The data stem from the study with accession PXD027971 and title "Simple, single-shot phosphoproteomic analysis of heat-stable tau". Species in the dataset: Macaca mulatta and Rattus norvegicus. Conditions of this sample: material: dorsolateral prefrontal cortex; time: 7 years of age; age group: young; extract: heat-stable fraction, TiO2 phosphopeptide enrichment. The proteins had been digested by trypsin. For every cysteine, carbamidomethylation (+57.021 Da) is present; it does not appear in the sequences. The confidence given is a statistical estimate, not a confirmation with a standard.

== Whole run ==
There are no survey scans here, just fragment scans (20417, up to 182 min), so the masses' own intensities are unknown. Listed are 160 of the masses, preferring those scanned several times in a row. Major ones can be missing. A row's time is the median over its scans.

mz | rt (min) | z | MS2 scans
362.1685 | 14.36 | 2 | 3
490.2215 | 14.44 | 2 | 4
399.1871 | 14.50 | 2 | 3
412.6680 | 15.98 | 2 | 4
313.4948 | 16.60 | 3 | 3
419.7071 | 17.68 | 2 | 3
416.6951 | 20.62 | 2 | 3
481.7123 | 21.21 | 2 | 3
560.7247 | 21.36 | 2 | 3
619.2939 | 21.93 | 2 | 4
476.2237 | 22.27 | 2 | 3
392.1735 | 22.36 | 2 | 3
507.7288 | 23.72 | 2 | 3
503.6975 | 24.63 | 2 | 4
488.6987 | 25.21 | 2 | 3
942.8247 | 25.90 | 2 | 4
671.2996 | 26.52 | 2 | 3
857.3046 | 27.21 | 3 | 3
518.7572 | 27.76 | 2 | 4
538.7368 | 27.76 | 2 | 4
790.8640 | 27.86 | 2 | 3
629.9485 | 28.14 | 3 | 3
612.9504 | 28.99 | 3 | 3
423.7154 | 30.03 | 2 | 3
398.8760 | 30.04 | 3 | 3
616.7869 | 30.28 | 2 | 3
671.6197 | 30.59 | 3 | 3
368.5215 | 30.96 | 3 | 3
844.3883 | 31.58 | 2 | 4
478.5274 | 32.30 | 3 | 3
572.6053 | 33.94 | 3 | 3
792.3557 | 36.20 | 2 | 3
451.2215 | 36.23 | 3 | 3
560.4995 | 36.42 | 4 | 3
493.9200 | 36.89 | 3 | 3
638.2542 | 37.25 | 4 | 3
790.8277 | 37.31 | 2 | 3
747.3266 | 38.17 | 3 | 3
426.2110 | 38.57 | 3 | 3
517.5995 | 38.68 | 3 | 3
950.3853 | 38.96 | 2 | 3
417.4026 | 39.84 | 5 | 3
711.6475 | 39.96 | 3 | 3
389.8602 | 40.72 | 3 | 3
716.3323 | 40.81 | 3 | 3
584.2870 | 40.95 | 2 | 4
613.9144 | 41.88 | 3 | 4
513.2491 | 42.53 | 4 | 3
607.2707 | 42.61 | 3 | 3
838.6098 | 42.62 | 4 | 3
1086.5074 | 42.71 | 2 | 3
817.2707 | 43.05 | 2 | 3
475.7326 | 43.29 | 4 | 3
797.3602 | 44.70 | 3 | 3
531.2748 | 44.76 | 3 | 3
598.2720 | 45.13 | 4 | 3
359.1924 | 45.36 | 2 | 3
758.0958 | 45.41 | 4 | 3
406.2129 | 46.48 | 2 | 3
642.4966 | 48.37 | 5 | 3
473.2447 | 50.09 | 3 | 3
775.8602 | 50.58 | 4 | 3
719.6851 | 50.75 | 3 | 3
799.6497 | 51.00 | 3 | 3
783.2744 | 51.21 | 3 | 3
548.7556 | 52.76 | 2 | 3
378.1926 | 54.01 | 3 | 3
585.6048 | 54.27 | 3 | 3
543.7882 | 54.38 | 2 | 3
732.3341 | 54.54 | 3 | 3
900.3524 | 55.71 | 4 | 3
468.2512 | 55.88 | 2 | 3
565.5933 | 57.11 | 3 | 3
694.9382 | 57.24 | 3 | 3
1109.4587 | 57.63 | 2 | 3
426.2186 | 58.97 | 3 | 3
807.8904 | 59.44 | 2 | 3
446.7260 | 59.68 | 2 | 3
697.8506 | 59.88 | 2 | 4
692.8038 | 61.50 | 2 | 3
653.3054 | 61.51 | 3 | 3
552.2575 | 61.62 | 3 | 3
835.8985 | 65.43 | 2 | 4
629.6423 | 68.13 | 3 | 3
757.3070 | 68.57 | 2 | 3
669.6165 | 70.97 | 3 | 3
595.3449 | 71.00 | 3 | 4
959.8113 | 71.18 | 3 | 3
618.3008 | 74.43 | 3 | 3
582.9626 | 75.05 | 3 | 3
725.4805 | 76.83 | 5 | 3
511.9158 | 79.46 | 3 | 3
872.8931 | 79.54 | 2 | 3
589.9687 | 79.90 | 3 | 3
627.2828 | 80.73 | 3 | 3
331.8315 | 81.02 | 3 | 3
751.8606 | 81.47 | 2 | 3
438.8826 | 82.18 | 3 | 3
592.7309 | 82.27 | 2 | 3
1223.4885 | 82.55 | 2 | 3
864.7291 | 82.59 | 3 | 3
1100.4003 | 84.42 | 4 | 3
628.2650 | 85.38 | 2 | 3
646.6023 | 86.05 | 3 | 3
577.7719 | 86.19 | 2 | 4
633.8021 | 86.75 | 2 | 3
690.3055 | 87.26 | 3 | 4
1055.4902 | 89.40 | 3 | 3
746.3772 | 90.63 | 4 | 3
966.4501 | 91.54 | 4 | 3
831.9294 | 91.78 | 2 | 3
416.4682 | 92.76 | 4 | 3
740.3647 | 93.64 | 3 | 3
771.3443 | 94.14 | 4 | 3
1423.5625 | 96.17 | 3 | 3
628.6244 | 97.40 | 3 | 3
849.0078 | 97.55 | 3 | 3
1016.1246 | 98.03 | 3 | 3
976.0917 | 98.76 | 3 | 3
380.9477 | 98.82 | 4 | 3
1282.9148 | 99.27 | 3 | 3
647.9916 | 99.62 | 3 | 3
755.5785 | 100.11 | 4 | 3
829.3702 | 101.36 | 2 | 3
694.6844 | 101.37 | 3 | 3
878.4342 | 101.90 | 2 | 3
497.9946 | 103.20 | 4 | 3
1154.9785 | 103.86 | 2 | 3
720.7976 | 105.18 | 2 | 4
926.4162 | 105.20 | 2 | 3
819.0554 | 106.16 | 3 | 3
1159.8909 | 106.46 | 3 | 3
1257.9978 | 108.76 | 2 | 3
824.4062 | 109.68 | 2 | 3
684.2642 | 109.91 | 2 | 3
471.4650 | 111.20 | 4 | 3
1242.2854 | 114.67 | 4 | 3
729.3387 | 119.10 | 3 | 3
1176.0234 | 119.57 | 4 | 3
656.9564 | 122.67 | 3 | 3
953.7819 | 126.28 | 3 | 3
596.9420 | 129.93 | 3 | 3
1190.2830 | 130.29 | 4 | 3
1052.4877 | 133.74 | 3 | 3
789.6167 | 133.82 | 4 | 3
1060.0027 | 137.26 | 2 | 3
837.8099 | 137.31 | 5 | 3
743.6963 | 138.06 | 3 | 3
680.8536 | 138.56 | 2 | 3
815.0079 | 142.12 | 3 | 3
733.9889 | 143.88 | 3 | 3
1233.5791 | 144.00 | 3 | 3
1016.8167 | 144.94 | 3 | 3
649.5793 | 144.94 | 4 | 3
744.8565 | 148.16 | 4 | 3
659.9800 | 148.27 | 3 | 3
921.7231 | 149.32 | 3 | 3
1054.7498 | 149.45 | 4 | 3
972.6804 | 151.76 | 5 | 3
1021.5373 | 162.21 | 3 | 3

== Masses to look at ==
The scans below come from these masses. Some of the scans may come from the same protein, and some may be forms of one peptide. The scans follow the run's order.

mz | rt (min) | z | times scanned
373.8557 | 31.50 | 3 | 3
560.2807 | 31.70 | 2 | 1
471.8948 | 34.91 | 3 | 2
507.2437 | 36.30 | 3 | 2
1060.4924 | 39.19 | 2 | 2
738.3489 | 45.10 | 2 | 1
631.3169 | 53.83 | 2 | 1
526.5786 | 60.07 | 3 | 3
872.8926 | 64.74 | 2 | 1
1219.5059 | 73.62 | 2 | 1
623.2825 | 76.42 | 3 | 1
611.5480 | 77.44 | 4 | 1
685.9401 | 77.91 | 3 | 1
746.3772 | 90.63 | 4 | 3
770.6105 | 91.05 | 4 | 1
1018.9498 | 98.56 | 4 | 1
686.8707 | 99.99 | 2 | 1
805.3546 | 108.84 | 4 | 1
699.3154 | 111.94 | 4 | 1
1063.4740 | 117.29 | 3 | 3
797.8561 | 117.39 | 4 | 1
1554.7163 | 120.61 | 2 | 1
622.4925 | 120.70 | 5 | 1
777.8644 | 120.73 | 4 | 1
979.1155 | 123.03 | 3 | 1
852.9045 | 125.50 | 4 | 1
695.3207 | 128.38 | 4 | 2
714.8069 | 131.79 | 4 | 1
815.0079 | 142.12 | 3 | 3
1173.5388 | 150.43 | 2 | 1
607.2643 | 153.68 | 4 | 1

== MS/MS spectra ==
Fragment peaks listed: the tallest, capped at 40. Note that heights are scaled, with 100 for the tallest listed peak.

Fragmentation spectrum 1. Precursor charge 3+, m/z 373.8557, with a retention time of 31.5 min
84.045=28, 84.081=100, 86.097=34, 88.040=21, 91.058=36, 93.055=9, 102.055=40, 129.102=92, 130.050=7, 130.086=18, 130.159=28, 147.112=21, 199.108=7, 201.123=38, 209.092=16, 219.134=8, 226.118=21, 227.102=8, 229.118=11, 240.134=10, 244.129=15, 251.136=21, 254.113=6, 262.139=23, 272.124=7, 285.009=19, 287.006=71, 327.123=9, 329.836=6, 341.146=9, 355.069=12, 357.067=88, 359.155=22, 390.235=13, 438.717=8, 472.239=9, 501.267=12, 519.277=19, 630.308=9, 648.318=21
Annotated peaks: 147.11 [y1], 262.14 [y2], 390.24 [y3], 519.28 [y4], 648.32 [y5], 438.72 [y7++], 244.13 [b2], 359.16 [b3], 472.24 [b4], 129.10 [y1-H2O], 130.09 [y1-NH3], 501.27 [y4-H2O], 251.14 [y4-H2O++], 630.31 [y5-H2O], 226.12 [b2-H2O], 227.10 [b2-NH3], 341.15 [b3-H2O], 88.04 [a1], 84.05 [immonium E-H2O], 84.08 [immonium K-NH3], 86.10 [immonium L/I], 102.06 [immonium E]
Peptide: DKDLEEKDK
Certainty: firm, 99%
Protein: Microtubule associated protein 1A (EGK_17426, G7MX09)

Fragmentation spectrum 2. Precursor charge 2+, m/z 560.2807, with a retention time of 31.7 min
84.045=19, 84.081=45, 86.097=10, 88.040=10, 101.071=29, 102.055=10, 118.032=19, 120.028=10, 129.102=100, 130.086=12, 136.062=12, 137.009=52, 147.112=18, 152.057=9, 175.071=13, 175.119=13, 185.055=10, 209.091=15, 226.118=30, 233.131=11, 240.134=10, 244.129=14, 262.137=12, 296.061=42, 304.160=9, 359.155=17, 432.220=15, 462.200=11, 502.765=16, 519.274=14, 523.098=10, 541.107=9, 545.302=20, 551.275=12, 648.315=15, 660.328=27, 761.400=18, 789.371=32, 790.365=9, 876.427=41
The same neutral mass as scan 1, in a different charge state and at about the same time. Recurring here: that scan's b2, b3, y1, y2, y4 and y5.
Annotated peaks: 147.11 [y1], 262.14 [y2], 519.27 [y4], 648.32 [y5], 761.40 [y6], 876.43 [y7], 502.77 [y8++], 244.13 [b2], 359.16 [b3], 129.10 [y1-H2O], 130.09 [y1-NH3], 226.12 [b2-H2O], 88.04 [a1], 551.28 [precursor-H2O++], 84.05 [immonium E-H2O], 84.08 [immonium K-NH3], 86.10 [immonium L/I], 102.06 [immonium E]
Peptide: DKDLEEKDK
Certainty: firm, 99%
Protein: Microtubule associated protein 1A (EGK_17426, G7MX09)
Further peaks fit a co-eluting peptide: DSQEDLQER (2+), giving 175.12 [y1], 304.16 [y2], 432.22 [y3], 545.30 [y4], 660.33 [y5], 789.37 [y6]

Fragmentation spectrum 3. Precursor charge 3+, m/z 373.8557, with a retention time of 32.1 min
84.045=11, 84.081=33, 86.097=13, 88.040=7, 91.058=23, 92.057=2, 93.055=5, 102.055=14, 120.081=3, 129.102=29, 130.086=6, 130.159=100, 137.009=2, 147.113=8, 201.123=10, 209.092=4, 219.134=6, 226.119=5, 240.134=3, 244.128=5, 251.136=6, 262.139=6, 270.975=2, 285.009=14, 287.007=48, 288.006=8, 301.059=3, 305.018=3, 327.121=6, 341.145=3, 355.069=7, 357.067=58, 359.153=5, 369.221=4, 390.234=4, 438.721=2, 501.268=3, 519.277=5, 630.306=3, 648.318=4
Same precursor as scan 1. Recurring here: that scan's b2, b3, y1, y2, y3, y4, y5 and y7++.
Annotated peaks: 147.11 [y1], 262.14 [y2], 390.23 [y3], 519.28 [y4], 648.32 [y5], 438.72 [y7++], 244.13 [b2], 359.15 [b3], 129.10 [y1-H2O], 130.09 [y1-NH3], 501.27 [y4-H2O], 251.14 [y4-H2O++], 630.31 [y5-H2O], 226.12 [b2-H2O], 341.15 [b3-H2O], 88.04 [a1], 84.05 [immonium E-H2O], 84.08 [immonium K-NH3], 86.10 [immonium L/I], 102.06 [immonium E]
Peptide: DKDLEEKDK
Certainty: firm, 99%
Protein: Microtubule associated protein 1A (EGK_17426, G7MX09)

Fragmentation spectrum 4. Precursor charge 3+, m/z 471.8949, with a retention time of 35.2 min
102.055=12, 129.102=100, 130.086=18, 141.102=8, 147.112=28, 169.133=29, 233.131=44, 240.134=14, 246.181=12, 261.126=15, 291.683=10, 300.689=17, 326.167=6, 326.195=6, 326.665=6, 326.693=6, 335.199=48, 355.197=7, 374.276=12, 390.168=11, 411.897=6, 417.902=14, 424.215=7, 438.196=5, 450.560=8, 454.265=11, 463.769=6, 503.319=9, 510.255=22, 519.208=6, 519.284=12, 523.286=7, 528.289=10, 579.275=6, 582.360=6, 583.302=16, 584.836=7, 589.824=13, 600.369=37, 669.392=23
Annotated peaks: 147.11 [y1], 246.18 [y2], 374.28 [y3], 503.32 [y4], 600.37 [y5], 300.69 [y5++], 261.13 [b2], 390.17 [b3], 519.21 [b4], 129.10 [y1-H2O], 130.09 [y1-NH3], 582.36 [y5-H2O], 291.68 [y5-H2O++], 669.39 [y6-H3PO4], 335.20 [y6-H3PO4++], 463.77 [y8-H3PO4++], 528.29 [y9-H3PO4++], 584.84 [y10-H3PO4++], 233.13 [a2], 450.56 [precursor-CH4SO+++], 355.20 [int(PEK)], 454.27 [int(PEKV)], 102.06 [immonium E]
Peptide: M(ox)LEEKS(ph)PEKVK
Certainty: firm, 99%
Protein: Microtubule associated protein 1A (EGK_17426, G7MX09)

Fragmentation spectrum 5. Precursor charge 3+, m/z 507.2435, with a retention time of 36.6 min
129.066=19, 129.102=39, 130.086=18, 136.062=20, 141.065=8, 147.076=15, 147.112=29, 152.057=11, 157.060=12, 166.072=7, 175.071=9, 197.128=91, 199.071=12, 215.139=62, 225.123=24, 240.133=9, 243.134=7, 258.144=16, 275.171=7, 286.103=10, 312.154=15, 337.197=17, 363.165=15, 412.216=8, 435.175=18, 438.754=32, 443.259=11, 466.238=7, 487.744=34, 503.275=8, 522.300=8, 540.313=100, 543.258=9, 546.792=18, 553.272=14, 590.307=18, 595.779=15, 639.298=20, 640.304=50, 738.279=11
Annotated peaks: 147.11 [y1], 275.17 [y2], 443.26 [y4], 540.31 [y5], 487.74 [y8++], 595.78 [y10++], 639.30 [y11++], 243.13 [b2], 129.10 [y1-H2O], 130.09 [y1-NH3], 258.14 [y2-NH3], 438.75 [y8-H3PO4++], 503.28 [y9-H3PO4++], 543.26 [y9-H2O++], 546.79 [y10-H3PO4++], 590.31 [y11-H3PO4++], 225.12 [b2-H2O], 312.15 [b3-H2O], 215.14 [a2], 147.08 [int(SS-CO)], 157.06 [int(SS-H2O)], 175.07 [int(SS)], 435.18 [int(PRT(ph))]
Peptide: ELSSEPRT(ph)PPAQK
Certainty: firm, 99%
Protein: Microtubule associated protein 1A (EGK_17426, G7MX09)

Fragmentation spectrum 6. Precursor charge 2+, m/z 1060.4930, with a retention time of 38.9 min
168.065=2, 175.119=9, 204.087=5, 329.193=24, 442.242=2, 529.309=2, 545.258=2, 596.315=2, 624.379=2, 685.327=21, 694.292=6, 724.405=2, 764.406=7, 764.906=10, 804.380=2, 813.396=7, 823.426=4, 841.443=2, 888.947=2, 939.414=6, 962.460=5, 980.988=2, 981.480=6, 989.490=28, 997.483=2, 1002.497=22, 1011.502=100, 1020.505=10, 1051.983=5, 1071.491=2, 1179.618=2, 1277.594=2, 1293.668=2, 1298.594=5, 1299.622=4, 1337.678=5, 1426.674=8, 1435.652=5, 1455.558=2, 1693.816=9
Annotated peaks: 175.12 [y1], 329.19 [y3], 694.29 [y6], 1277.59 [y11], 1435.65 [y13], 442.24 [b4], 685.33 [b6], 1298.59 [b12], 1426.67 [b13], 596.32 [y6-H3PO4], 724.41 [y7-H3PO4], 804.38 [y7-H2O], 1179.62 [y11-H3PO4], 1337.68 [y13-H3PO4], 1693.82 [b16-H3PO4], 1011.50 [precursor-H3PO4++], 1051.98 [precursor-NH3++]
Peptide: RVGEQDSAPTQEKPTS(ph)PGR
Certainty: good, 85%
Protein: Sorbin and SH3 domain containing 1 (SORBS1, A0A5F8AKS6)

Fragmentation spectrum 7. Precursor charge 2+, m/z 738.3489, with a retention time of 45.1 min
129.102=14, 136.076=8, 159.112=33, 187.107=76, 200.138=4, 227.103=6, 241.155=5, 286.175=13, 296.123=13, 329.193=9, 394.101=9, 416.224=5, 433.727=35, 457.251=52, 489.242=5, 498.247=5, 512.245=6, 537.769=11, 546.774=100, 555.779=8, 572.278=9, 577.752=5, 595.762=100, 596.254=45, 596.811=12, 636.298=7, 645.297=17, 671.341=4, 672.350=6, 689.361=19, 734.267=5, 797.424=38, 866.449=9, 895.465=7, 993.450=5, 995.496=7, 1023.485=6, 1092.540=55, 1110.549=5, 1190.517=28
Annotated peaks: 329.19 [y3], 457.25 [y4], 572.28 [y5], 797.42 [y7], 1190.52 [y10], 595.76 [y10++], 645.30 [y11++], 187.11 [b2], 286.18 [b3], 866.45 [y8-H3PO4], 433.73 [y8-H3PO4++], 995.50 [y9-H3PO4], 498.25 [y9-H3PO4++], 1092.54 [y10-H3PO4], 546.77 [y10-H3PO4++], 159.11 [a2], 689.36 [precursor-H3PO4++], 227.10 [int(PE)], 394.10 [int(PES(ph))]
Peptide: SVVPES(ph)PKDQGPR
Certainty: firm, 99%
Protein: Microtubule associated protein 6 (MAP6, A0A5F8AFI8)

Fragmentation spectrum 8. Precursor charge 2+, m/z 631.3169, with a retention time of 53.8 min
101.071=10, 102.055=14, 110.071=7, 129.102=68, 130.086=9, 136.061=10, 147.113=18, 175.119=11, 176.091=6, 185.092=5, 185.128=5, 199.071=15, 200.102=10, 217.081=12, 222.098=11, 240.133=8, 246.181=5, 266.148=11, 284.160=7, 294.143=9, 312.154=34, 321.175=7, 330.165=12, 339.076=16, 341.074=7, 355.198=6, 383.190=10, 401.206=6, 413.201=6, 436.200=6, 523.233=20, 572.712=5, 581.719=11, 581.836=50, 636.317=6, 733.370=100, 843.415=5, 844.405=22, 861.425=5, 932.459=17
Annotated peaks: 147.11 [y1], 321.18 [y3], 436.20 [y4], 523.23 [y5], 636.32 [y6], 733.37 [y7], 861.43 [y8], 932.46 [y9], 217.08 [b2], 330.17 [b3], 401.21 [b4], 129.10 [y1-H2O], 130.09 [y1-NH3], 843.42 [y8-H2O], 844.41 [y8-NH3], 199.07 [b2-H2O], 312.15 [b3-H2O], 383.19 [b4-H2O], 102.06 [a1], 185.13 [int(LA)], 200.10 [int(AQ)], 413.20 [int(PISD)], 101.07 [immonium Q]
Peptide: ESLAQPISDSSK
Certainty: firm, 99%
Protein: Microtubule associated protein 6 (MAP6, A0A5F8AFI8)

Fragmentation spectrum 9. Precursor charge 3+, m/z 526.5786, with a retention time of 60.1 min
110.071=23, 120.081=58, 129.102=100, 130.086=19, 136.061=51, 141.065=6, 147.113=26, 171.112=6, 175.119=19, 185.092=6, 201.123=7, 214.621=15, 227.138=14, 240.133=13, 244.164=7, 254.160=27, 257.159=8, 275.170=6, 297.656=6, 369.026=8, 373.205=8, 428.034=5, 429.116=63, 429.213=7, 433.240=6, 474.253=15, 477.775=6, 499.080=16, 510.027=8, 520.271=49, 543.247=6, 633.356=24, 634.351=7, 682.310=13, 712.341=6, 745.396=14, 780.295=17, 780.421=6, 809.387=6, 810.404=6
Annotated peaks: 147.11 [y1], 275.17 [y2], 433.24 [y4], 520.27 [y5], 633.36 [y6], 780.42 [y7], 257.16 [b2], 129.10 [y1-H2O], 130.09 [y1-NH3], 240.13 [b2-NH3], 120.08 [b2-H2O++], 780.30 [b7-H2O]
Peptide: KQS(ph)SEGTFLSSAQK
Certainty: tentative, 45%
Could also be: KQSS(ph)EGTFLSSAQK, tentative, 45%; KQSSEGT(ph)FLSSAQK, speculative, 10%
The fragments leave the site open.
Protein: Target of myb1 like 2 membrane trafficking protein (TOM1L2, F7ED73)

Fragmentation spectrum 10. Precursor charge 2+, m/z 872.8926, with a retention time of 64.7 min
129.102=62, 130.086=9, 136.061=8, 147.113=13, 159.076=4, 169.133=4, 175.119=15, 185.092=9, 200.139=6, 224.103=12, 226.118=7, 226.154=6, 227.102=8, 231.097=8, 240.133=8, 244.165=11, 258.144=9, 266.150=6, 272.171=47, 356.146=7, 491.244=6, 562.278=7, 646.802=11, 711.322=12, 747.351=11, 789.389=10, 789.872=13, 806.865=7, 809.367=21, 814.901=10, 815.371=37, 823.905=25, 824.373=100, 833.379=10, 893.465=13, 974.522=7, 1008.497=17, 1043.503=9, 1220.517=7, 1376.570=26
Annotated peaks: 147.11 [y1], 491.24 [y4], 562.28 [y5], 893.47 [y8], 1008.50 [y9], 789.39 [y15++], 129.10 [y1-H2O], 130.09 [y1-NH3], 258.14 [y2-H2O], 224.10 [b3-H3PO4], 823.91 [precursor-H3PO4++]
Peptide: S(ph)PGDTAKDALFASQEK
Certainty: good, 85%
Protein: Peroxisomal biogenesis factor 19 (PEX19, H9ERK8)

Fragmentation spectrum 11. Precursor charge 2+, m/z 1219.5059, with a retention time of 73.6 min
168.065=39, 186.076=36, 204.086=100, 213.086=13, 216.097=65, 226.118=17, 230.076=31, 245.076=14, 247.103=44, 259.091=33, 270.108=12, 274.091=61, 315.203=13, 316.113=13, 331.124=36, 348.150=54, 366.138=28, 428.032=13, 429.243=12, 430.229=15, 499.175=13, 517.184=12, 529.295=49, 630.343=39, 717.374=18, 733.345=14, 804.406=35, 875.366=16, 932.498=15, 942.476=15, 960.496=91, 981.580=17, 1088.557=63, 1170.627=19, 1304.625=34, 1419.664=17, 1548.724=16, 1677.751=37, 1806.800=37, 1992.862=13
Annotated peaks: 247.10 [y2], 348.15 [y3], 315.20 [b3], 430.23 [b4], 529.30 [b5], 630.34 [b6], 717.37 [b7], 804.41 [b8], 960.50 [b10], 1088.56 [b11], 230.08 [y2-NH3], 331.12 [y3-NH3], 517.18 [y5-NH3], 1419.66 [b14-H3PO4], 1548.72 [b15-H3PO4], 1677.75 [b16-H3PO4], 1806.80 [b17-H3PO4], 1992.86 [b19-H3PO4], 932.50 [a10], 216.10 [int(TN)], 245.08 [int(DE)], 259.09 [int(EE)], 316.11 [int(EEG)]
Peptide: KVSDVTSSGVQS(ph)FDEEEGETNN
Certainty: good, 90%
Protein: Protein FAM131B (EGK_14276, G7MN60)

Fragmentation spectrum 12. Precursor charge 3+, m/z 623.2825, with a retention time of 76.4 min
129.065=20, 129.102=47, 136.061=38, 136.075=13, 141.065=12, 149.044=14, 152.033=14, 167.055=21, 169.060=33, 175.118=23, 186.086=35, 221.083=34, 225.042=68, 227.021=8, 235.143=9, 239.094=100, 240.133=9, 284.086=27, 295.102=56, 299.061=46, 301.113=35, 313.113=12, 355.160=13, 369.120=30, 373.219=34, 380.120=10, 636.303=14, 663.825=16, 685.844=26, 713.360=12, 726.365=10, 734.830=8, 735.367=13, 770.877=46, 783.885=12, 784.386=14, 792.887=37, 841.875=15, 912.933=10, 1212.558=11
Annotated peaks: 175.12 [y1], 373.22 [y3], 734.83 [y11++], 841.88 [y13++], 186.09 [b2], 301.11 [b3], 636.30 [y10-H3PO4++], 685.84 [y11-H3PO4++], 792.89 [y13-H3PO4++], 169.06 [b2-NH3], 284.09 [b3-NH3]
Peptide: GQDVVQEWRETS(ph)PTR
Certainty: fair, 80%
Could also be: GQDVVQEWRET(ph)SPTR, speculative, 10%
The fragments leave the site open.
Protein: Microtubule associated protein 1A (EGK_17426, G7MX09)

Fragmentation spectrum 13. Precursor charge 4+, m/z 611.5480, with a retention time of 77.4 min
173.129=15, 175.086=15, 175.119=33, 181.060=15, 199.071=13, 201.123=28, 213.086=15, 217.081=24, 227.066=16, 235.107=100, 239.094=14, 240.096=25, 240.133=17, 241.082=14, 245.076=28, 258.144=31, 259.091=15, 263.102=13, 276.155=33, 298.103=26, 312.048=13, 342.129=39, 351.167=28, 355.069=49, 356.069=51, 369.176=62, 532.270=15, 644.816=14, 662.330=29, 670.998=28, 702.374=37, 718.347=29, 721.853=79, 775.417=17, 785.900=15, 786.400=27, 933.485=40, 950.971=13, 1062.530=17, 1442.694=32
Annotated peaks: 276.16 [y2], 662.33 [y5], 775.42 [y6], 933.49 [y8], 1062.53 [y9], 644.82 [y11++], 1442.69 [y13], 721.85 [y13++], 785.90 [y14++], 245.08 [b2], 258.14 [y2-H2O], 227.07 [b2-H2O], 298.10 [b3-H2O], 217.08 [a2], 786.40 [y14++ 13C]
Peptide: EDAVEETVKPGPEEGTLEKEEK
Certainty: good, 90%
Protein: Microtubule associated protein 1A (EGK_17426, G7MX09)

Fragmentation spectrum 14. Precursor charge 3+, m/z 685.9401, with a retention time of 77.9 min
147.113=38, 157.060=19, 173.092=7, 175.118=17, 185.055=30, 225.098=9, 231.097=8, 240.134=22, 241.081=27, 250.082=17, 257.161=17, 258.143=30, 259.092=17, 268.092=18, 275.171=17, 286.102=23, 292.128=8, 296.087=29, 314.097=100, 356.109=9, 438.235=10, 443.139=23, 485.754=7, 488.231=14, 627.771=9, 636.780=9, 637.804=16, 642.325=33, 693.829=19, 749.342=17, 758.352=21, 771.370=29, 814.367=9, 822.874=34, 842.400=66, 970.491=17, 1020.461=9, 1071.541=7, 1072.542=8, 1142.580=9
Annotated peaks: 147.11 [y1], 275.17 [y2], 438.24 [y3], 642.33 [y5], 771.37 [y6], 842.40 [y7], 970.49 [y8], 485.75 [y8++], 1071.54 [y9], 1142.58 [y10], 693.83 [y12++], 758.35 [y13++], 822.87 [y14++], 257.16 [y2-H2O], 258.14 [y2-NH3], 749.34 [y13-H2O++], 814.37 [y14-NH3++], 185.06 [b2-H3PO4], 314.10 [b3-H3PO4], 443.14 [b4-H3PO4], 173.09 [int(AT)], 231.10 [int(EE-CO)], 241.08 [int(EE-H2O)], 259.09 [int(EE)], 292.13 [int(YQ)], 1072.54 [y9 13C]
Peptide: S(ph)DEEEEDATKAEGFYQK
Certainty: firm, 99%
Protein: Microtubule associated protein 1A (EGK_17426, G7MX09)

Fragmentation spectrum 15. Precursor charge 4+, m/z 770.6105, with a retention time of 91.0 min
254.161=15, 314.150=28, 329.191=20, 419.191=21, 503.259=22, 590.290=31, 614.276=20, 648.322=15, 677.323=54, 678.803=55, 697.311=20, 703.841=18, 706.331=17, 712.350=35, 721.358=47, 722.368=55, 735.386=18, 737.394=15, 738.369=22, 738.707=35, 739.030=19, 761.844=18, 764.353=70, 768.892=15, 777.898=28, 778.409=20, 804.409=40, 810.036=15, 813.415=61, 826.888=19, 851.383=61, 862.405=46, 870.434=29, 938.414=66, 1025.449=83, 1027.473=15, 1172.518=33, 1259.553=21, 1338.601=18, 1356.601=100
Annotated peaks: 329.19 [y3], 503.26 [y5], 590.29 [y6], 677.32 [y7], 764.35 [y8], 851.38 [y9], 938.41 [y10], 1025.45 [y11], 1172.52 [y12], 1259.55 [y13], 1356.60 [y14], 678.80 [y14++], 614.28 [b11++], 826.89 [b15++], 862.41 [b16++], 254.16 [y2-H2O], 1338.60 [y14-H2O], 697.31 [b13-H2O++], 721.36 [b14-H3PO4++], 761.84 [b14-NH3++], 777.90 [b15-H3PO4++], 813.42 [b16-H3PO4++], 419.19 [int(PSFS)]
Peptide: SS(ph)PKEELHPAAPSQLAPSFSSSSSSSSGPR
Certainty: fair, 80%
Could also be: S(ph)SPKEELHPAAPSQLAPSFSSSSSSSSGPR, speculative, 10%
The fragments leave the site open.
Protein: Signal induced proliferation associated 1 like 1 (SIPA1L1, G7MYK5)

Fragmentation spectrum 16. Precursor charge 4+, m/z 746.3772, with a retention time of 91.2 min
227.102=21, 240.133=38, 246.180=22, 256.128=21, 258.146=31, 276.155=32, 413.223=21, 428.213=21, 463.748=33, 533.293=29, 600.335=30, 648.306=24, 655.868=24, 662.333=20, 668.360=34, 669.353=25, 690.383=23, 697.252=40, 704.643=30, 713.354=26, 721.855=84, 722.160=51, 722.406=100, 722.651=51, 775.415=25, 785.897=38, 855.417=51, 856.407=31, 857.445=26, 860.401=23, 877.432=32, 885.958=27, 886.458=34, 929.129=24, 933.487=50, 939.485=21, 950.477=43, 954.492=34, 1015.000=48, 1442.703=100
Relative to scan 13, this peptide measures about 539.32 Da heavier. Shared peaks include scan 13's y2, y5, y6, y8, y13, y13++ and y14++.
Annotated peaks: 276.16 [y2], 533.29 [y4], 662.33 [y5], 775.42 [y6], 933.49 [y8], 1442.70 [y13], 721.86 [y13++], 785.90 [y14++], 885.96 [y16++], 950.48 [y17++], 1015.00 [y18++], 256.13 [b3], 669.35 [b7], 855.42 [b9], 428.21 [b9++], 954.49 [b10], 258.15 [y2-H2O], 877.43 [y16-NH3++], 648.31 [b13-H2O++], 227.10 [int(PE)], 886.46 [y16++ 13C]
Peptide: TPGVGKEDAVEETVKPGPEEGTLEKEEK
Certainty: good, 90%
Protein: Microtubule associated protein 1A (EGK_17426, G7MX09)

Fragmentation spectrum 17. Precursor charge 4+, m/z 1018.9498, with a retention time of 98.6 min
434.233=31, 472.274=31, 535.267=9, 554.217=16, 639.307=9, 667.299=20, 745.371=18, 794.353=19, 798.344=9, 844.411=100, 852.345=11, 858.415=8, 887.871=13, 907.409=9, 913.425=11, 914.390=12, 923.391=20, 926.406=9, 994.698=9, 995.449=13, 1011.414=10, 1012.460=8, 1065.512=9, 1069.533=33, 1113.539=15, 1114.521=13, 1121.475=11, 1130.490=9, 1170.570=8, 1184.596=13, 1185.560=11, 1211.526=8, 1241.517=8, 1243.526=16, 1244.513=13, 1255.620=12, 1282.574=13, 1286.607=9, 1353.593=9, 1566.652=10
Annotated peaks: 434.23 [y4], 844.41 [y8], 1011.41 [y9], 1211.53 [y11], 1282.57 [y12], 1353.59 [y13], 794.35 [y15++], 907.41 [y17++], 1114.52 [y21++], 1185.56 [y23++], 554.22 [b5], 667.30 [b6], 798.34 [b7], 926.41 [b8], 1241.52 [b11], 1566.65 [b14], 852.35 [b15++], 887.87 [b16++], 923.39 [b17++], 1130.49 [b21++], 1243.53 [b23++], 913.43 [y9-H3PO4], 1113.54 [y11-H3PO4], 1184.60 [y12-H3PO4], 1255.62 [y13-H3PO4], 745.37 [y15-H3PO4++], 858.42 [y17-H3PO4++], 1065.51 [y21-H3PO4++], 914.39 [b17-H2O++], 1121.48 [b21-H2O++], 639.31 [a6]
Peptide: EETGHLMQAEDTSHHAAPMSVPEPHAATVS(ph)PPTDGTTR
Certainty: good, 90%
Protein: Microtubule associated protein 1A (EGK_17426, G7MX09)

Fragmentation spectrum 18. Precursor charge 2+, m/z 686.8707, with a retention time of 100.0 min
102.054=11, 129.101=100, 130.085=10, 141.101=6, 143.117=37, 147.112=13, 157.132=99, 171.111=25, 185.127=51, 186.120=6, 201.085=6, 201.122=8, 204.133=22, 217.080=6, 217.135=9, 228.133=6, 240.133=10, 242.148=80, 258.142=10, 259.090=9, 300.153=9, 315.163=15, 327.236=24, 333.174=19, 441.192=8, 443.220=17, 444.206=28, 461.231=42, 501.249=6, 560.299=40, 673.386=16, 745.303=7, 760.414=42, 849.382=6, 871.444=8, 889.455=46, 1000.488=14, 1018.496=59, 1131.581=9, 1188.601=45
Annotated peaks: 147.11 [y1], 204.13 [y2], 333.17 [y3], 461.23 [y4], 560.30 [y5], 673.39 [y6], 760.41 [y7], 889.46 [y8], 1018.50 [y9], 1131.58 [y10], 1188.60 [y11], 185.13 [b2], 242.15 [b3], 129.10 [y1-H2O], 130.09 [y1-NH3], 315.16 [y3-H2O], 443.22 [y4-H2O], 444.21 [y4-NH3], 871.44 [y8-H2O], 1000.49 [y9-H2O], 157.13 [a2], 143.12 [int(LG-CO)], 171.11 [int(LG)], 201.12 [int(SL)], 217.08 [int(ES)], 228.13 [int(VQ)], 259.09 [int(EE)], 300.15 [int(GLE)], 102.05 [immonium E]
Peptide: ALGLEESLVQEGK
Certainty: firm, 99%
Protein: Microtubule associated protein 1A (EGK_17426, G7MX09)

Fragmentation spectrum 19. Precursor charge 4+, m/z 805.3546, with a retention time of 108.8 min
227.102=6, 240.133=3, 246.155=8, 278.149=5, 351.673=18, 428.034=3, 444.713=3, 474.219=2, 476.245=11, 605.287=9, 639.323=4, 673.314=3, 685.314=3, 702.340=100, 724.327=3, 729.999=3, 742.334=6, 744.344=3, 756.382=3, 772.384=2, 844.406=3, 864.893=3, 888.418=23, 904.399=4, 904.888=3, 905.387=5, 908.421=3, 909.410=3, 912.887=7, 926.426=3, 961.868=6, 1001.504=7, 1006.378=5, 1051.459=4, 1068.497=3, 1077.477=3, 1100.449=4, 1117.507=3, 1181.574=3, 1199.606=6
Annotated peaks: 246.16 [y2], 476.25 [y4], 605.29 [y5], 702.34 [y6], 351.67 [y6++], 888.42 [y7], 444.71 [y7++], 1001.50 [y8], 1199.61 [y10], 474.22 [b4], 673.31 [b6], 961.87 [b17++], 685.31 [y6-NH3], 742.33 [b7-H3PO4], 1006.38 [b9-H3PO4], 912.89 [b17-H3PO4++], 1100.45 [b20-H2O++], 227.10 [int(PE)]
Peptide: SEKEAQS(ph)PS(ph)PPHPVSM(ox)GPPTLWPETEAR
Certainty: tentative, 45%
Could also be: SEKEAQS(ph)PSPPHPVS(ph)M(ox)GPPTLWPETEAR, tentative, 40%; SEKEAQSPS(ph)PPHPVS(ph)M(ox)GPPTLWPETEAR, speculative, 5%
The fragments leave the site open.
Protein: a variant or close relative of Microtubule associated protein 1A (EGK_17426, G7MX09)

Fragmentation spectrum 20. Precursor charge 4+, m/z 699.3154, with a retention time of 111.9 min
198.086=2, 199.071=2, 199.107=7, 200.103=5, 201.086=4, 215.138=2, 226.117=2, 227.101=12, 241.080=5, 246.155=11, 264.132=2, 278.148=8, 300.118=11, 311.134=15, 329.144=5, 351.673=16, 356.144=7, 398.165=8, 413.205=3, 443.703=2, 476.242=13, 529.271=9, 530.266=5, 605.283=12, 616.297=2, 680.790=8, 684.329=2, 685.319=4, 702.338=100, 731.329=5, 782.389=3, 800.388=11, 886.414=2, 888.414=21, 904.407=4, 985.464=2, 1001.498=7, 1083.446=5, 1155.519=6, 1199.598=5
Annotated peaks: 246.16 [y2], 476.24 [y4], 605.28 [y5], 702.34 [y6], 351.67 [y6++], 888.41 [y7], 1001.50 [y8], 1199.60 [y10], 201.09 [b2], 329.14 [b3], 684.33 [y6-H2O], 311.13 [b3-H2O], 398.17 [b4-H2O], 199.11 [int(PT)], 200.10 [int(AQ)], 215.14 [int(TL)], 227.10 [int(PE)]
Peptide: EAQSPS(ph)PPHPVSM(ox)GPPTLWPETEAR
Certainty: tentative, 45%
Could also be: EAQS(ph)PSPPHPVSM(ox)GPPTLWPETEAR, speculative, 30%; EAQSPSPPHPVS(ph)M(ox)GPPTLWPETEAR, speculative, 15%
The fragments leave the site open.
Protein: a variant or close relative of Microtubule associated protein 1A (EGK_17426, G7MX09)

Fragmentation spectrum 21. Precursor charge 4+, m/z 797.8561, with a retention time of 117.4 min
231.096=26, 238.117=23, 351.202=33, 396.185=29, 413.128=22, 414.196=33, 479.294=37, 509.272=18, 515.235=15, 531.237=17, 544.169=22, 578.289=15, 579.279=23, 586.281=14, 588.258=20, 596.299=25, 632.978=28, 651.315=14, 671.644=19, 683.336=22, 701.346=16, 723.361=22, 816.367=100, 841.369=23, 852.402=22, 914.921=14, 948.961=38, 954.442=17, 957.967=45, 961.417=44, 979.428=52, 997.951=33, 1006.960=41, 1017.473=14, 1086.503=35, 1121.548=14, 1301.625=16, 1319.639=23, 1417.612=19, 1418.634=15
Annotated peaks: 351.20 [y3], 479.29 [y4], 723.36 [y6], 852.40 [y7], 1417.61 [y12], 231.10 [b2], 531.24 [b5], 588.26 [b6], 701.35 [b7], 816.37 [b8], 979.43 [b9], 1121.55 [y10-H3PO4], 1319.64 [y12-H3PO4], 914.92 [y17-H3PO4++], 1006.96 [y19-H3PO4++], 683.34 [b7-H2O], 961.42 [b9-H2O], 414.20 [int(QGLD)]
Peptide: TEATQGLDYVPSAGTIS(ph)PTSS(ph)LEEDKGFK
Certainty: tentative, 45%
Could also be: TEATQGLDYVPSAGTIS(ph)PTS(ph)SLEEDKGFK, speculative, 25%; TEATQGLDYVPSAGT(ph)ISPTSS(ph)LEEDKGFK, speculative, 10%; TEATQGLDYVPSAGTIS(ph)PT(ph)SSLEEDKGFK, speculative, 5%
The fragments leave the site open.
Protein: Microtubule associated protein 1A (EGK_17426, G7MX09)

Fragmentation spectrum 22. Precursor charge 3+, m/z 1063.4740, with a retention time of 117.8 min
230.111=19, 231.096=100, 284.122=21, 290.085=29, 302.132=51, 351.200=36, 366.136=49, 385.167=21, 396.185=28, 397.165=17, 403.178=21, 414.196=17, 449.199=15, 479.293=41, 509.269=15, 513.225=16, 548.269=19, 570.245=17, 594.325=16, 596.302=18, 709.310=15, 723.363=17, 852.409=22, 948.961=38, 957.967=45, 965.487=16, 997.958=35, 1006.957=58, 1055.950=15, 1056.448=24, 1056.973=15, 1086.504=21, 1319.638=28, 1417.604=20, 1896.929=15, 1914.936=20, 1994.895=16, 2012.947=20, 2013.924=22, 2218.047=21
Annotated peaks: 351.20 [y3], 479.29 [y4], 594.33 [y5], 723.36 [y6], 852.41 [y7], 965.49 [y8], 1417.60 [y12], 709.31 [y12++], 1055.95 [y19++], 231.10 [b2], 302.13 [b3], 403.18 [b4], 1319.64 [y12-H3PO4], 1006.96 [y19-H3PO4++], 284.12 [b3-H2O], 385.17 [b4-H2O], 513.23 [b5-H2O], 570.25 [b6-H2O], 230.11 [int(TQ)], 414.20 [int(QGLD)], 449.20 [int(GLDY)], 1056.45 [y19++ 13C]
Peptide: TEATQGLDYVPSAGTIS(ph)PTSS(ph)LEEDKGFK
Certainty: speculative, 25%
Could also be: TEATQGLDYVPSAGTIS(ph)PTS(ph)SLEEDKGFK, speculative, 25%; TEATQGLDYVPSAGTIS(ph)PT(ph)SSLEEDKGFK, speculative, 15%
The fragments leave the site open.
Protein: Microtubule associated protein 1A (EGK_17426, G7MX09), if the peptide is right

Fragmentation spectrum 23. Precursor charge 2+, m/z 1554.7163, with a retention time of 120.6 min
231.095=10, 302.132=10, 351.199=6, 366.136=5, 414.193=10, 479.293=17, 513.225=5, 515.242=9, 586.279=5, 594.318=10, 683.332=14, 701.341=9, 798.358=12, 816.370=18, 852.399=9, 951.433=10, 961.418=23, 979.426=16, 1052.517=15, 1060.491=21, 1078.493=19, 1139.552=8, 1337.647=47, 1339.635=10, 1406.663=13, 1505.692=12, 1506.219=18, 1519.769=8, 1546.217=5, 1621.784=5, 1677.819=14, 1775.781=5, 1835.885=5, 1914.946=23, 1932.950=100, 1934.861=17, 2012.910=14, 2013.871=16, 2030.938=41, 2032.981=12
Annotated peaks: 351.20 [y3], 479.29 [y4], 594.32 [y5], 852.40 [y7], 1052.52 [y9], 1139.55 [y10], 1337.65 [y12], 1775.78 [y16], 231.10 [b2], 302.13 [b3], 701.34 [b7], 816.37 [b8], 979.43 [b9], 1078.49 [b10], 1406.66 [y13-H3PO4], 1677.82 [y16-H3PO4], 1835.89 [y18-H3PO4], 1932.95 [y19-H3PO4], 2012.91 [y19-H2O], 2013.87 [y19-NH3], 513.23 [b5-H2O], 683.33 [b7-H2O], 798.36 [b8-H2O], 961.42 [b9-H2O], 1060.49 [b10-H2O], 951.43 [a9], 414.19 [int(QGLD)]
Peptide: TEATQGLDYVPSAGTIS(ph)PTSSLEEDKGFK
Certainty: firm, 98%
Protein: Microtubule associated protein 1A (EGK_17426, G7MX09)

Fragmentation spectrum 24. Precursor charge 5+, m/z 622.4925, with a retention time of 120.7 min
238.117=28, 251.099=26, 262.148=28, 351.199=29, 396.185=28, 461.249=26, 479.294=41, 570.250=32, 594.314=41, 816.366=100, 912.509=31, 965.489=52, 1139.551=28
Annotated peaks: 351.20 [y3], 479.29 [y4], 594.31 [y5], 965.49 [y8], 1139.55 [y10], 816.37 [b8], 570.25 [b6-H2O]
Peptide: TEATQGLDYVPSAGTIS(ph)PTSSLEEDKGFK
Certainty: speculative, 35%
Could also be: TEATQGLDYVPS(ph)AGTISPTSSLEEDKGFK, speculative, 10%; TEATQGLDYVPSAGT(ph)ISPTSSLEEDKGFK, speculative, 5%
The fragments leave the site open.
Protein: Microtubule associated protein 1A (EGK_17426, G7MX09), if the peptide is right

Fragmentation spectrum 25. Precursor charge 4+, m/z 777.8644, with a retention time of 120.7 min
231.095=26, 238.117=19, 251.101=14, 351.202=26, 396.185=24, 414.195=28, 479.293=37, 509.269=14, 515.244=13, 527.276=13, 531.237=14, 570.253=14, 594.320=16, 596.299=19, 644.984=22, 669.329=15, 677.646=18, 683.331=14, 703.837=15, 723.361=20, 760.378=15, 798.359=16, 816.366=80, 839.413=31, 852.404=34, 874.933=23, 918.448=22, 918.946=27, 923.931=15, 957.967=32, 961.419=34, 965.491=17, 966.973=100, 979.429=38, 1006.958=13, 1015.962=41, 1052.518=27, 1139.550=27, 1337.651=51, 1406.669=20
The same neutral mass as scan 23, in a different charge state and at about the same time. Recurring here: scan 23's b9, y3, y4, y5, y7, y9, y10 and y12.
Annotated peaks: 351.20 [y3], 479.29 [y4], 594.32 [y5], 723.36 [y6], 852.40 [y7], 965.49 [y8], 1052.52 [y9], 1139.55 [y10], 1337.65 [y12], 669.33 [y12++], 1015.96 [y19++], 677.65 [y19+++], 231.10 [b2], 531.24 [b5], 816.37 [b8], 979.43 [b9], 1406.67 [y13-H3PO4], 703.84 [y13-H3PO4++], 760.38 [y14-H3PO4++], 839.41 [y16-H3PO4++], 874.93 [y17-H3PO4++], 918.45 [y18-H3PO4++], 966.97 [y19-H3PO4++], 1006.96 [y19-H2O++], 570.25 [b6-H2O], 683.33 [b7-H2O], 798.36 [b8-H2O], 961.42 [b9-H2O], 414.20 [int(QGLD)], 527.28 [int(PSAGTI)], 918.95 [y18-H3PO4++ 13C]
Peptide: TEATQGLDYVPSAGTIS(ph)PTSSLEEDKGFK
Certainty: firm, 99%
Protein: Microtubule associated protein 1A (EGK_17426, G7MX09)

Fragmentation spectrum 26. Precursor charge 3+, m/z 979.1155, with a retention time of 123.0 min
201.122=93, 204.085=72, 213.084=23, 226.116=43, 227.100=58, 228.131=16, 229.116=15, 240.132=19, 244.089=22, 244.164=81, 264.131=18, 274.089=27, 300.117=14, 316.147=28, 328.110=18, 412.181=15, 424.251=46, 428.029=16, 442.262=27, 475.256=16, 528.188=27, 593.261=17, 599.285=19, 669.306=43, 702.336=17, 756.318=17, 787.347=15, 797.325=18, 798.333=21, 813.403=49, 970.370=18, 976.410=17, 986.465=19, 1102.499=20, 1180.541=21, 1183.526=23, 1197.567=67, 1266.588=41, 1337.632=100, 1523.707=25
Annotated peaks: 244.16 [y2], 442.26 [y4], 813.40 [y7], 1197.57 [y11], 599.29 [y11++], 201.12 [b2], 424.25 [y4-H2O], 1180.54 [y11-NH3], 1266.59 [y12-H3PO4], 1337.63 [y13-H3PO4], 797.33 [b8-H2O], 213.08 [int(PD)], 227.10 [int(EP)], 300.12 [int(SPD)], 328.11 [int(PDD)], 528.19 [int(PDDAE)]
Peptide: SLSPDDAESLSVLSVAS(ph)PDTANQEPTPK
Certainty: good, 90%
Protein: Microtubule associated protein 1A (EGK_17426, G7MX09)

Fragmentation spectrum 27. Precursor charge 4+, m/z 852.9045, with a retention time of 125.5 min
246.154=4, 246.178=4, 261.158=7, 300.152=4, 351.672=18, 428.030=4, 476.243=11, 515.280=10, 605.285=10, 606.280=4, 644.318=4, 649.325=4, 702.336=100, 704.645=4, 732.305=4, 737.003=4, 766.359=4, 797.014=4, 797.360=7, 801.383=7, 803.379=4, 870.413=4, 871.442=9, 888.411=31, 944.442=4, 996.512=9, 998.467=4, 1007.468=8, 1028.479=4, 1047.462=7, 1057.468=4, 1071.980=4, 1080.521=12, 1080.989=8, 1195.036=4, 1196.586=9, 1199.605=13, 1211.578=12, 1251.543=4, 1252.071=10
Annotated peaks: 246.15 [y2], 476.24 [y4], 605.29 [y5], 702.34 [y6], 351.67 [y6++], 888.41 [y7], 1199.61 [y10], 704.65 [b19+++], 870.41 [y7-H2O], 944.44 [y17-NH3++], 606.28 [b11-H3PO4++], 1007.47 [b19-H3PO4++], 1047.46 [b19-H2O++], 1195.04 [b22-H2O++], 1252.07 [b23-NH3++]
Peptide: ERSEKEAQS(ph)PSPPHPVSMGPPTLWPETEAR at M+1
Certainty: tentative, 45%
Could also be: ERSEKEAQSPS(ph)PPHPVSMGPPTLWPETEAR at M+1, speculative, 35%; ERS(ph)EKEAQSPSPPHPVSMGPPTLWPETEAR at M+1, speculative, 10%
The fragments leave the site open.
Protein: a variant or close relative of Microtubule associated protein 1A (EGK_17426, G7MX09)

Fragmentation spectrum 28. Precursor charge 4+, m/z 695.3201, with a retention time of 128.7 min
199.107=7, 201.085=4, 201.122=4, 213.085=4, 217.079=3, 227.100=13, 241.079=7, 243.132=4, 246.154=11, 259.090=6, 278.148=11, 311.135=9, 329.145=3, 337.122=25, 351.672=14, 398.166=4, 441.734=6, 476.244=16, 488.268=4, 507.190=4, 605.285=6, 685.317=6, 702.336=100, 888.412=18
Annotated peaks: 246.15 [y2], 476.24 [y4], 605.29 [y5], 702.34 [y6], 351.67 [y6++], 888.41 [y7], 201.09 [b2], 329.15 [b3], 685.32 [y6-NH3], 311.14 [b3-H2O], 398.17 [b4-H2O], 199.11 [int(PT)], 227.10 [int(PE)]
Peptide: EAQSPS(ph)PPHPVSMGPPTLWPETEAR
Certainty: tentative, 40%
Could also be: EAQS(ph)PSPPHPVSMGPPTLWPETEAR, speculative, 35%; EAQSPSPPHPVS(ph)MGPPTLWPETEAR, speculative, 10%; EAQSPSPPHPVSMGPPT(ph)LWPETEAR, speculative, 5%
The fragments leave the site open.
Protein: a variant or close relative of Microtubule associated protein 1A (EGK_17426, G7MX09)

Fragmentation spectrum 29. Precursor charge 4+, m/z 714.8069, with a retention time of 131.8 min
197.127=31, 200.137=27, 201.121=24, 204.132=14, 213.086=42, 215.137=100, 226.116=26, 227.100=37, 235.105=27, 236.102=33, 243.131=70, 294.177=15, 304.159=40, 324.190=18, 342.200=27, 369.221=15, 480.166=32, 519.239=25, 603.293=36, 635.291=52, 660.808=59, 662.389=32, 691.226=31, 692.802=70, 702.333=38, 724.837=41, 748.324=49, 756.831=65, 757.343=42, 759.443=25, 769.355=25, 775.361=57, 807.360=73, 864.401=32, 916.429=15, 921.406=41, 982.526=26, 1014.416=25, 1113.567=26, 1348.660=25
Annotated peaks: 304.16 [y2], 635.29 [y9++], 692.80 [y10++], 756.83 [y11++], 807.36 [y12++], 921.41 [y14++], 243.13 [b2], 342.20 [b3], 603.29 [y9-CH4SO++], 660.81 [y10-CH4SO++], 724.84 [y11-CH4SO++], 748.32 [y11-NH3++], 775.36 [y12-CH4SO++], 324.19 [b3-H2O], 215.14 [a2], 227.10 [int(PE)]
Peptide: ELVLS(ph)S(ph)PEDLTQDFEEM(ox)KREER
Certainty: good, 90%
Protein: Microtubule associated protein 1A (EGK_17426, G7MX09)

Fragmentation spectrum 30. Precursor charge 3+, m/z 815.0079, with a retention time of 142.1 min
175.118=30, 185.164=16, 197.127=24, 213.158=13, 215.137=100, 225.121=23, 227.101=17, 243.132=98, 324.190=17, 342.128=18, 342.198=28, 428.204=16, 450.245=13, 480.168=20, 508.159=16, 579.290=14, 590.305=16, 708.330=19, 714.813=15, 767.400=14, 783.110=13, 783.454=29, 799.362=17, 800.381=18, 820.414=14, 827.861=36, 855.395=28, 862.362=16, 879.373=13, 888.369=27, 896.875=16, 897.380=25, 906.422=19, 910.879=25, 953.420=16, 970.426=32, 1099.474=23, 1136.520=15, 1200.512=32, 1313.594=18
Annotated peaks: 175.12 [y1], 450.25 [y3], 579.29 [y4], 708.33 [y5], 855.40 [y6], 428.20 [y6++], 970.43 [y7], 910.88 [y14++], 243.13 [b2], 342.20 [b3], 906.42 [y7-CH4SO], 225.12 [b2-H2O], 324.19 [b3-H2O], 215.14 [a2], 185.16 [int(LV-CO)], 213.16 [int(LV)], 227.10 [int(PE)], 342.13 [int(PED)]
Peptide: ELVLS(ph)S(ph)PEDLTQDFEEM(ox)KR at M+1
Certainty: fair, 65%
Could also be: ELVLSS(ph)PEDLT(ph)QDFEEM(ox)KR at M+1, speculative, 20%; ELVLS(ph)SPEDLT(ph)QDFEEM(ox)KR at M+1, speculative, 10%
The fragments leave the site open.
Protein: Microtubule associated protein 1A (EGK_17426, G7MX09)

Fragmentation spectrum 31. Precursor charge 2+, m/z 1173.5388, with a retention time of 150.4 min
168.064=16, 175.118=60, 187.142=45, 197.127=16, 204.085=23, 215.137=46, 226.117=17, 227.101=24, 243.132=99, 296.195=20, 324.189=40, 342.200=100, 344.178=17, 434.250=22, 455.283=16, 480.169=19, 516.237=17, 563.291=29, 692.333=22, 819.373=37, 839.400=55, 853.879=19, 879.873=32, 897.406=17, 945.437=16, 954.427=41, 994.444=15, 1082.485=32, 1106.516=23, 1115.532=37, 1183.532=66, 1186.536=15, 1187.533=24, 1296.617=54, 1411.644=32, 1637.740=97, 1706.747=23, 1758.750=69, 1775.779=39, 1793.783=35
Annotated peaks: 175.12 [y1], 434.25 [y3], 563.29 [y4], 692.33 [y5], 839.40 [y6], 954.43 [y7], 1082.49 [y8], 1183.53 [y9], 1296.62 [y10], 1411.64 [y11], 1637.74 [y13], 819.37 [y13++], 243.13 [b2], 342.20 [b3], 455.28 [b4], 1706.75 [y14-H3PO4], 853.88 [y14-H3PO4++], 1793.78 [y15-H3PO4], 897.41 [y15-H3PO4++], 324.19 [b3-H2O], 215.14 [a2], 227.10 [int(PE)]
Peptide: ELVLSS(ph)PEDLTQDFEEMKR
Certainty: good, 90%
Protein: Microtubule associated protein 1A (EGK_17426, G7MX09)

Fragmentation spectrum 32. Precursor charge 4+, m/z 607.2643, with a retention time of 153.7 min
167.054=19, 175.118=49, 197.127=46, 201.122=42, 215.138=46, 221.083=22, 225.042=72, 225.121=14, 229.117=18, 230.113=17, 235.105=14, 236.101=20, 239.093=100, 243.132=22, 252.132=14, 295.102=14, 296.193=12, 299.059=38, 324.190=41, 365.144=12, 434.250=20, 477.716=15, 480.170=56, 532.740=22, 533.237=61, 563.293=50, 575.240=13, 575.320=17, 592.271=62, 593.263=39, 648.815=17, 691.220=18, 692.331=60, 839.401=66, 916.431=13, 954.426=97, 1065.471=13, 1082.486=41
Relative to scan 31, this peptide measures about 79.97 Da heavier. Recurring here: that scan's b2, y1, y3, y4, y5, y6, y7 and y8.
Annotated peaks: 175.12 [y1], 434.25 [y3], 563.29 [y4], 692.33 [y5], 839.40 [y6], 954.43 [y7], 477.72 [y7++], 1082.49 [y8], 592.27 [y9++], 648.82 [y10++], 243.13 [b2], 1065.47 [y8-NH3], 532.74 [y8-H2O++], 533.24 [y8-NH3++], 225.12 [b2-H2O], 324.19 [b3-H2O], 215.14 [a2], 201.12 [int(DL-CO)], 229.12 [int(DL)], 230.11 [int(TQ)]
Peptide: ELVLS(ph)S(ph)PEDLTQDFEEMKR
Certainty: firm, 99%
Protein: Microtubule associated protein 1A (EGK_17426, G7MX09)

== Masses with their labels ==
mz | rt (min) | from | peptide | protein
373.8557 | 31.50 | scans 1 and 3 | DKDLEEKDK | Microtubule associated protein 1A (G7MX09)
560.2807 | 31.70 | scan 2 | DKDLEEKDK | Microtubule associated protein 1A (G7MX09)
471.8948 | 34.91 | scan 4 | M(ox)LEEKS(ph)PEKVK | Microtubule associated protein 1A (G7MX09)
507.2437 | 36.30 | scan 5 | ELSSEPRT(ph)PPAQK | Microtubule associated protein 1A (G7MX09)
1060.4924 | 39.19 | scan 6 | RVGEQDSAPTQEKPTS(ph)PGR | SORBS1
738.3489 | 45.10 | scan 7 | SVVPES(ph)PKDQGPR | MAP6
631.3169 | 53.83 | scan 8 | ESLAQPISDSSK | MAP6
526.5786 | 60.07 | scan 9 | KQS(ph)SEGTFLSSAQK (site uncertain) | TOM1L2
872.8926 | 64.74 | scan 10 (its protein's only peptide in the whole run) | S(ph)PGDTAKDALFASQEK | PEX19 (rests on one peptide)
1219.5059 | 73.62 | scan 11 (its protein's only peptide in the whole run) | KVSDVTSSGVQS(ph)FDEEEGETNN | Protein FAM131B (G7MN60) (rests on one peptide)
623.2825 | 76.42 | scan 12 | GQDVVQEWRETS(ph)PTR (site uncertain) | Microtubule associated protein 1A (G7MX09)
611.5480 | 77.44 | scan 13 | EDAVEETVKPGPEEGTLEKEEK | Microtubule associated protein 1A (G7MX09)
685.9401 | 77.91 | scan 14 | S(ph)DEEEEDATKAEGFYQK | Microtubule associated protein 1A (G7MX09)
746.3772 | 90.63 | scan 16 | TPGVGKEDAVEETVKPGPEEGTLEKEEK | Microtubule associated protein 1A (G7MX09)
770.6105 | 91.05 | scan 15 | SS(ph)PKEELHPAAPSQLAPSFSSSSSSSSGPR (site uncertain) | SIPA1L1
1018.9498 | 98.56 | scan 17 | EETGHLMQAEDTSHHAAPMSVPEPHAATVS(ph)PPTDGTTR | Microtubule associated protein 1A (G7MX09)
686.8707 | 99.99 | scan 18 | ALGLEESLVQEGK | Microtubule associated protein 1A (G7MX09)
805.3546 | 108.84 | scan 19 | SEKEAQS(ph)PS(ph)PPHPVSM(ox)GPPTLWPETEAR (site uncertain) | a variant or close relative of Microtubule associated protein 1A (G7MX09)
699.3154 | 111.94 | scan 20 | EAQSPS(ph)PPHPVSM(ox)GPPTLWPETEAR (site uncertain) | a variant or close relative of Microtubule associated protein 1A (G7MX09)
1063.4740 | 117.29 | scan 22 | TEATQGLDYVPSAGTIS(ph)PTSS(ph)LEEDKGFK (only a guess) | Microtubule associated protein 1A (G7MX09), if the peptide is right
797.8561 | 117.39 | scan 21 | TEATQGLDYVPSAGTIS(ph)PTSS(ph)LEEDKGFK (site uncertain) | Microtubule associated protein 1A (G7MX09)
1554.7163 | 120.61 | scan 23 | TEATQGLDYVPSAGTIS(ph)PTSSLEEDKGFK | Microtubule associated protein 1A (G7MX09)
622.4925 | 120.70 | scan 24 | TEATQGLDYVPSAGTIS(ph)PTSSLEEDKGFK (only a guess) | Microtubule associated protein 1A (G7MX09), if the peptide is right
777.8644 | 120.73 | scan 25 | TEATQGLDYVPSAGTIS(ph)PTSSLEEDKGFK | Microtubule associated protein 1A (G7MX09)
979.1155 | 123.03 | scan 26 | SLSPDDAESLSVLSVAS(ph)PDTANQEPTPK | Microtubule associated protein 1A (G7MX09)
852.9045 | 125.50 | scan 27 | ERSEKEAQS(ph)PSPPHPVSMGPPTLWPETEAR at M+1 (site uncertain) | a variant or close relative of Microtubule associated protein 1A (G7MX09)
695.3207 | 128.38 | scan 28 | EAQSPS(ph)PPHPVSMGPPTLWPETEAR (site uncertain) | a variant or close relative of Microtubule associated protein 1A (G7MX09)
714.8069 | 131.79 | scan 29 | ELVLS(ph)S(ph)PEDLTQDFEEM(ox)KREER | Microtubule associated protein 1A (G7MX09)
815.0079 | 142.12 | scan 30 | ELVLS(ph)S(ph)PEDLTQDFEEM(ox)KR at M+1 (site uncertain) | Microtubule associated protein 1A (G7MX09)
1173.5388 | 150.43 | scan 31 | ELVLSS(ph)PEDLTQDFEEMKR | Microtubule associated protein 1A (G7MX09)
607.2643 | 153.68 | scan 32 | ELVLS(ph)S(ph)PEDLTQDFEEMKR | Microtubule associated protein 1A (G7MX09)

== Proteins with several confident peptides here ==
- Scans 1, 2, 3, 4, 5, 12, 13, 14, 16, 17, 18, 19, 20, 21, 23, 25, 26, 27, 28, 29, 30, 31 and 32: 16 peptides of Microtubule associated protein 1A (EGK_17426, G7MX09) or of its close relatives. Scans 22 and 24 may belong here too.
- Scans 7 and 8: 2 peptides of Microtubule associated protein 6 (MAP6, A0A5F8AFI8). These scans cover residues 440-451 and 554-566 of its 792 residues.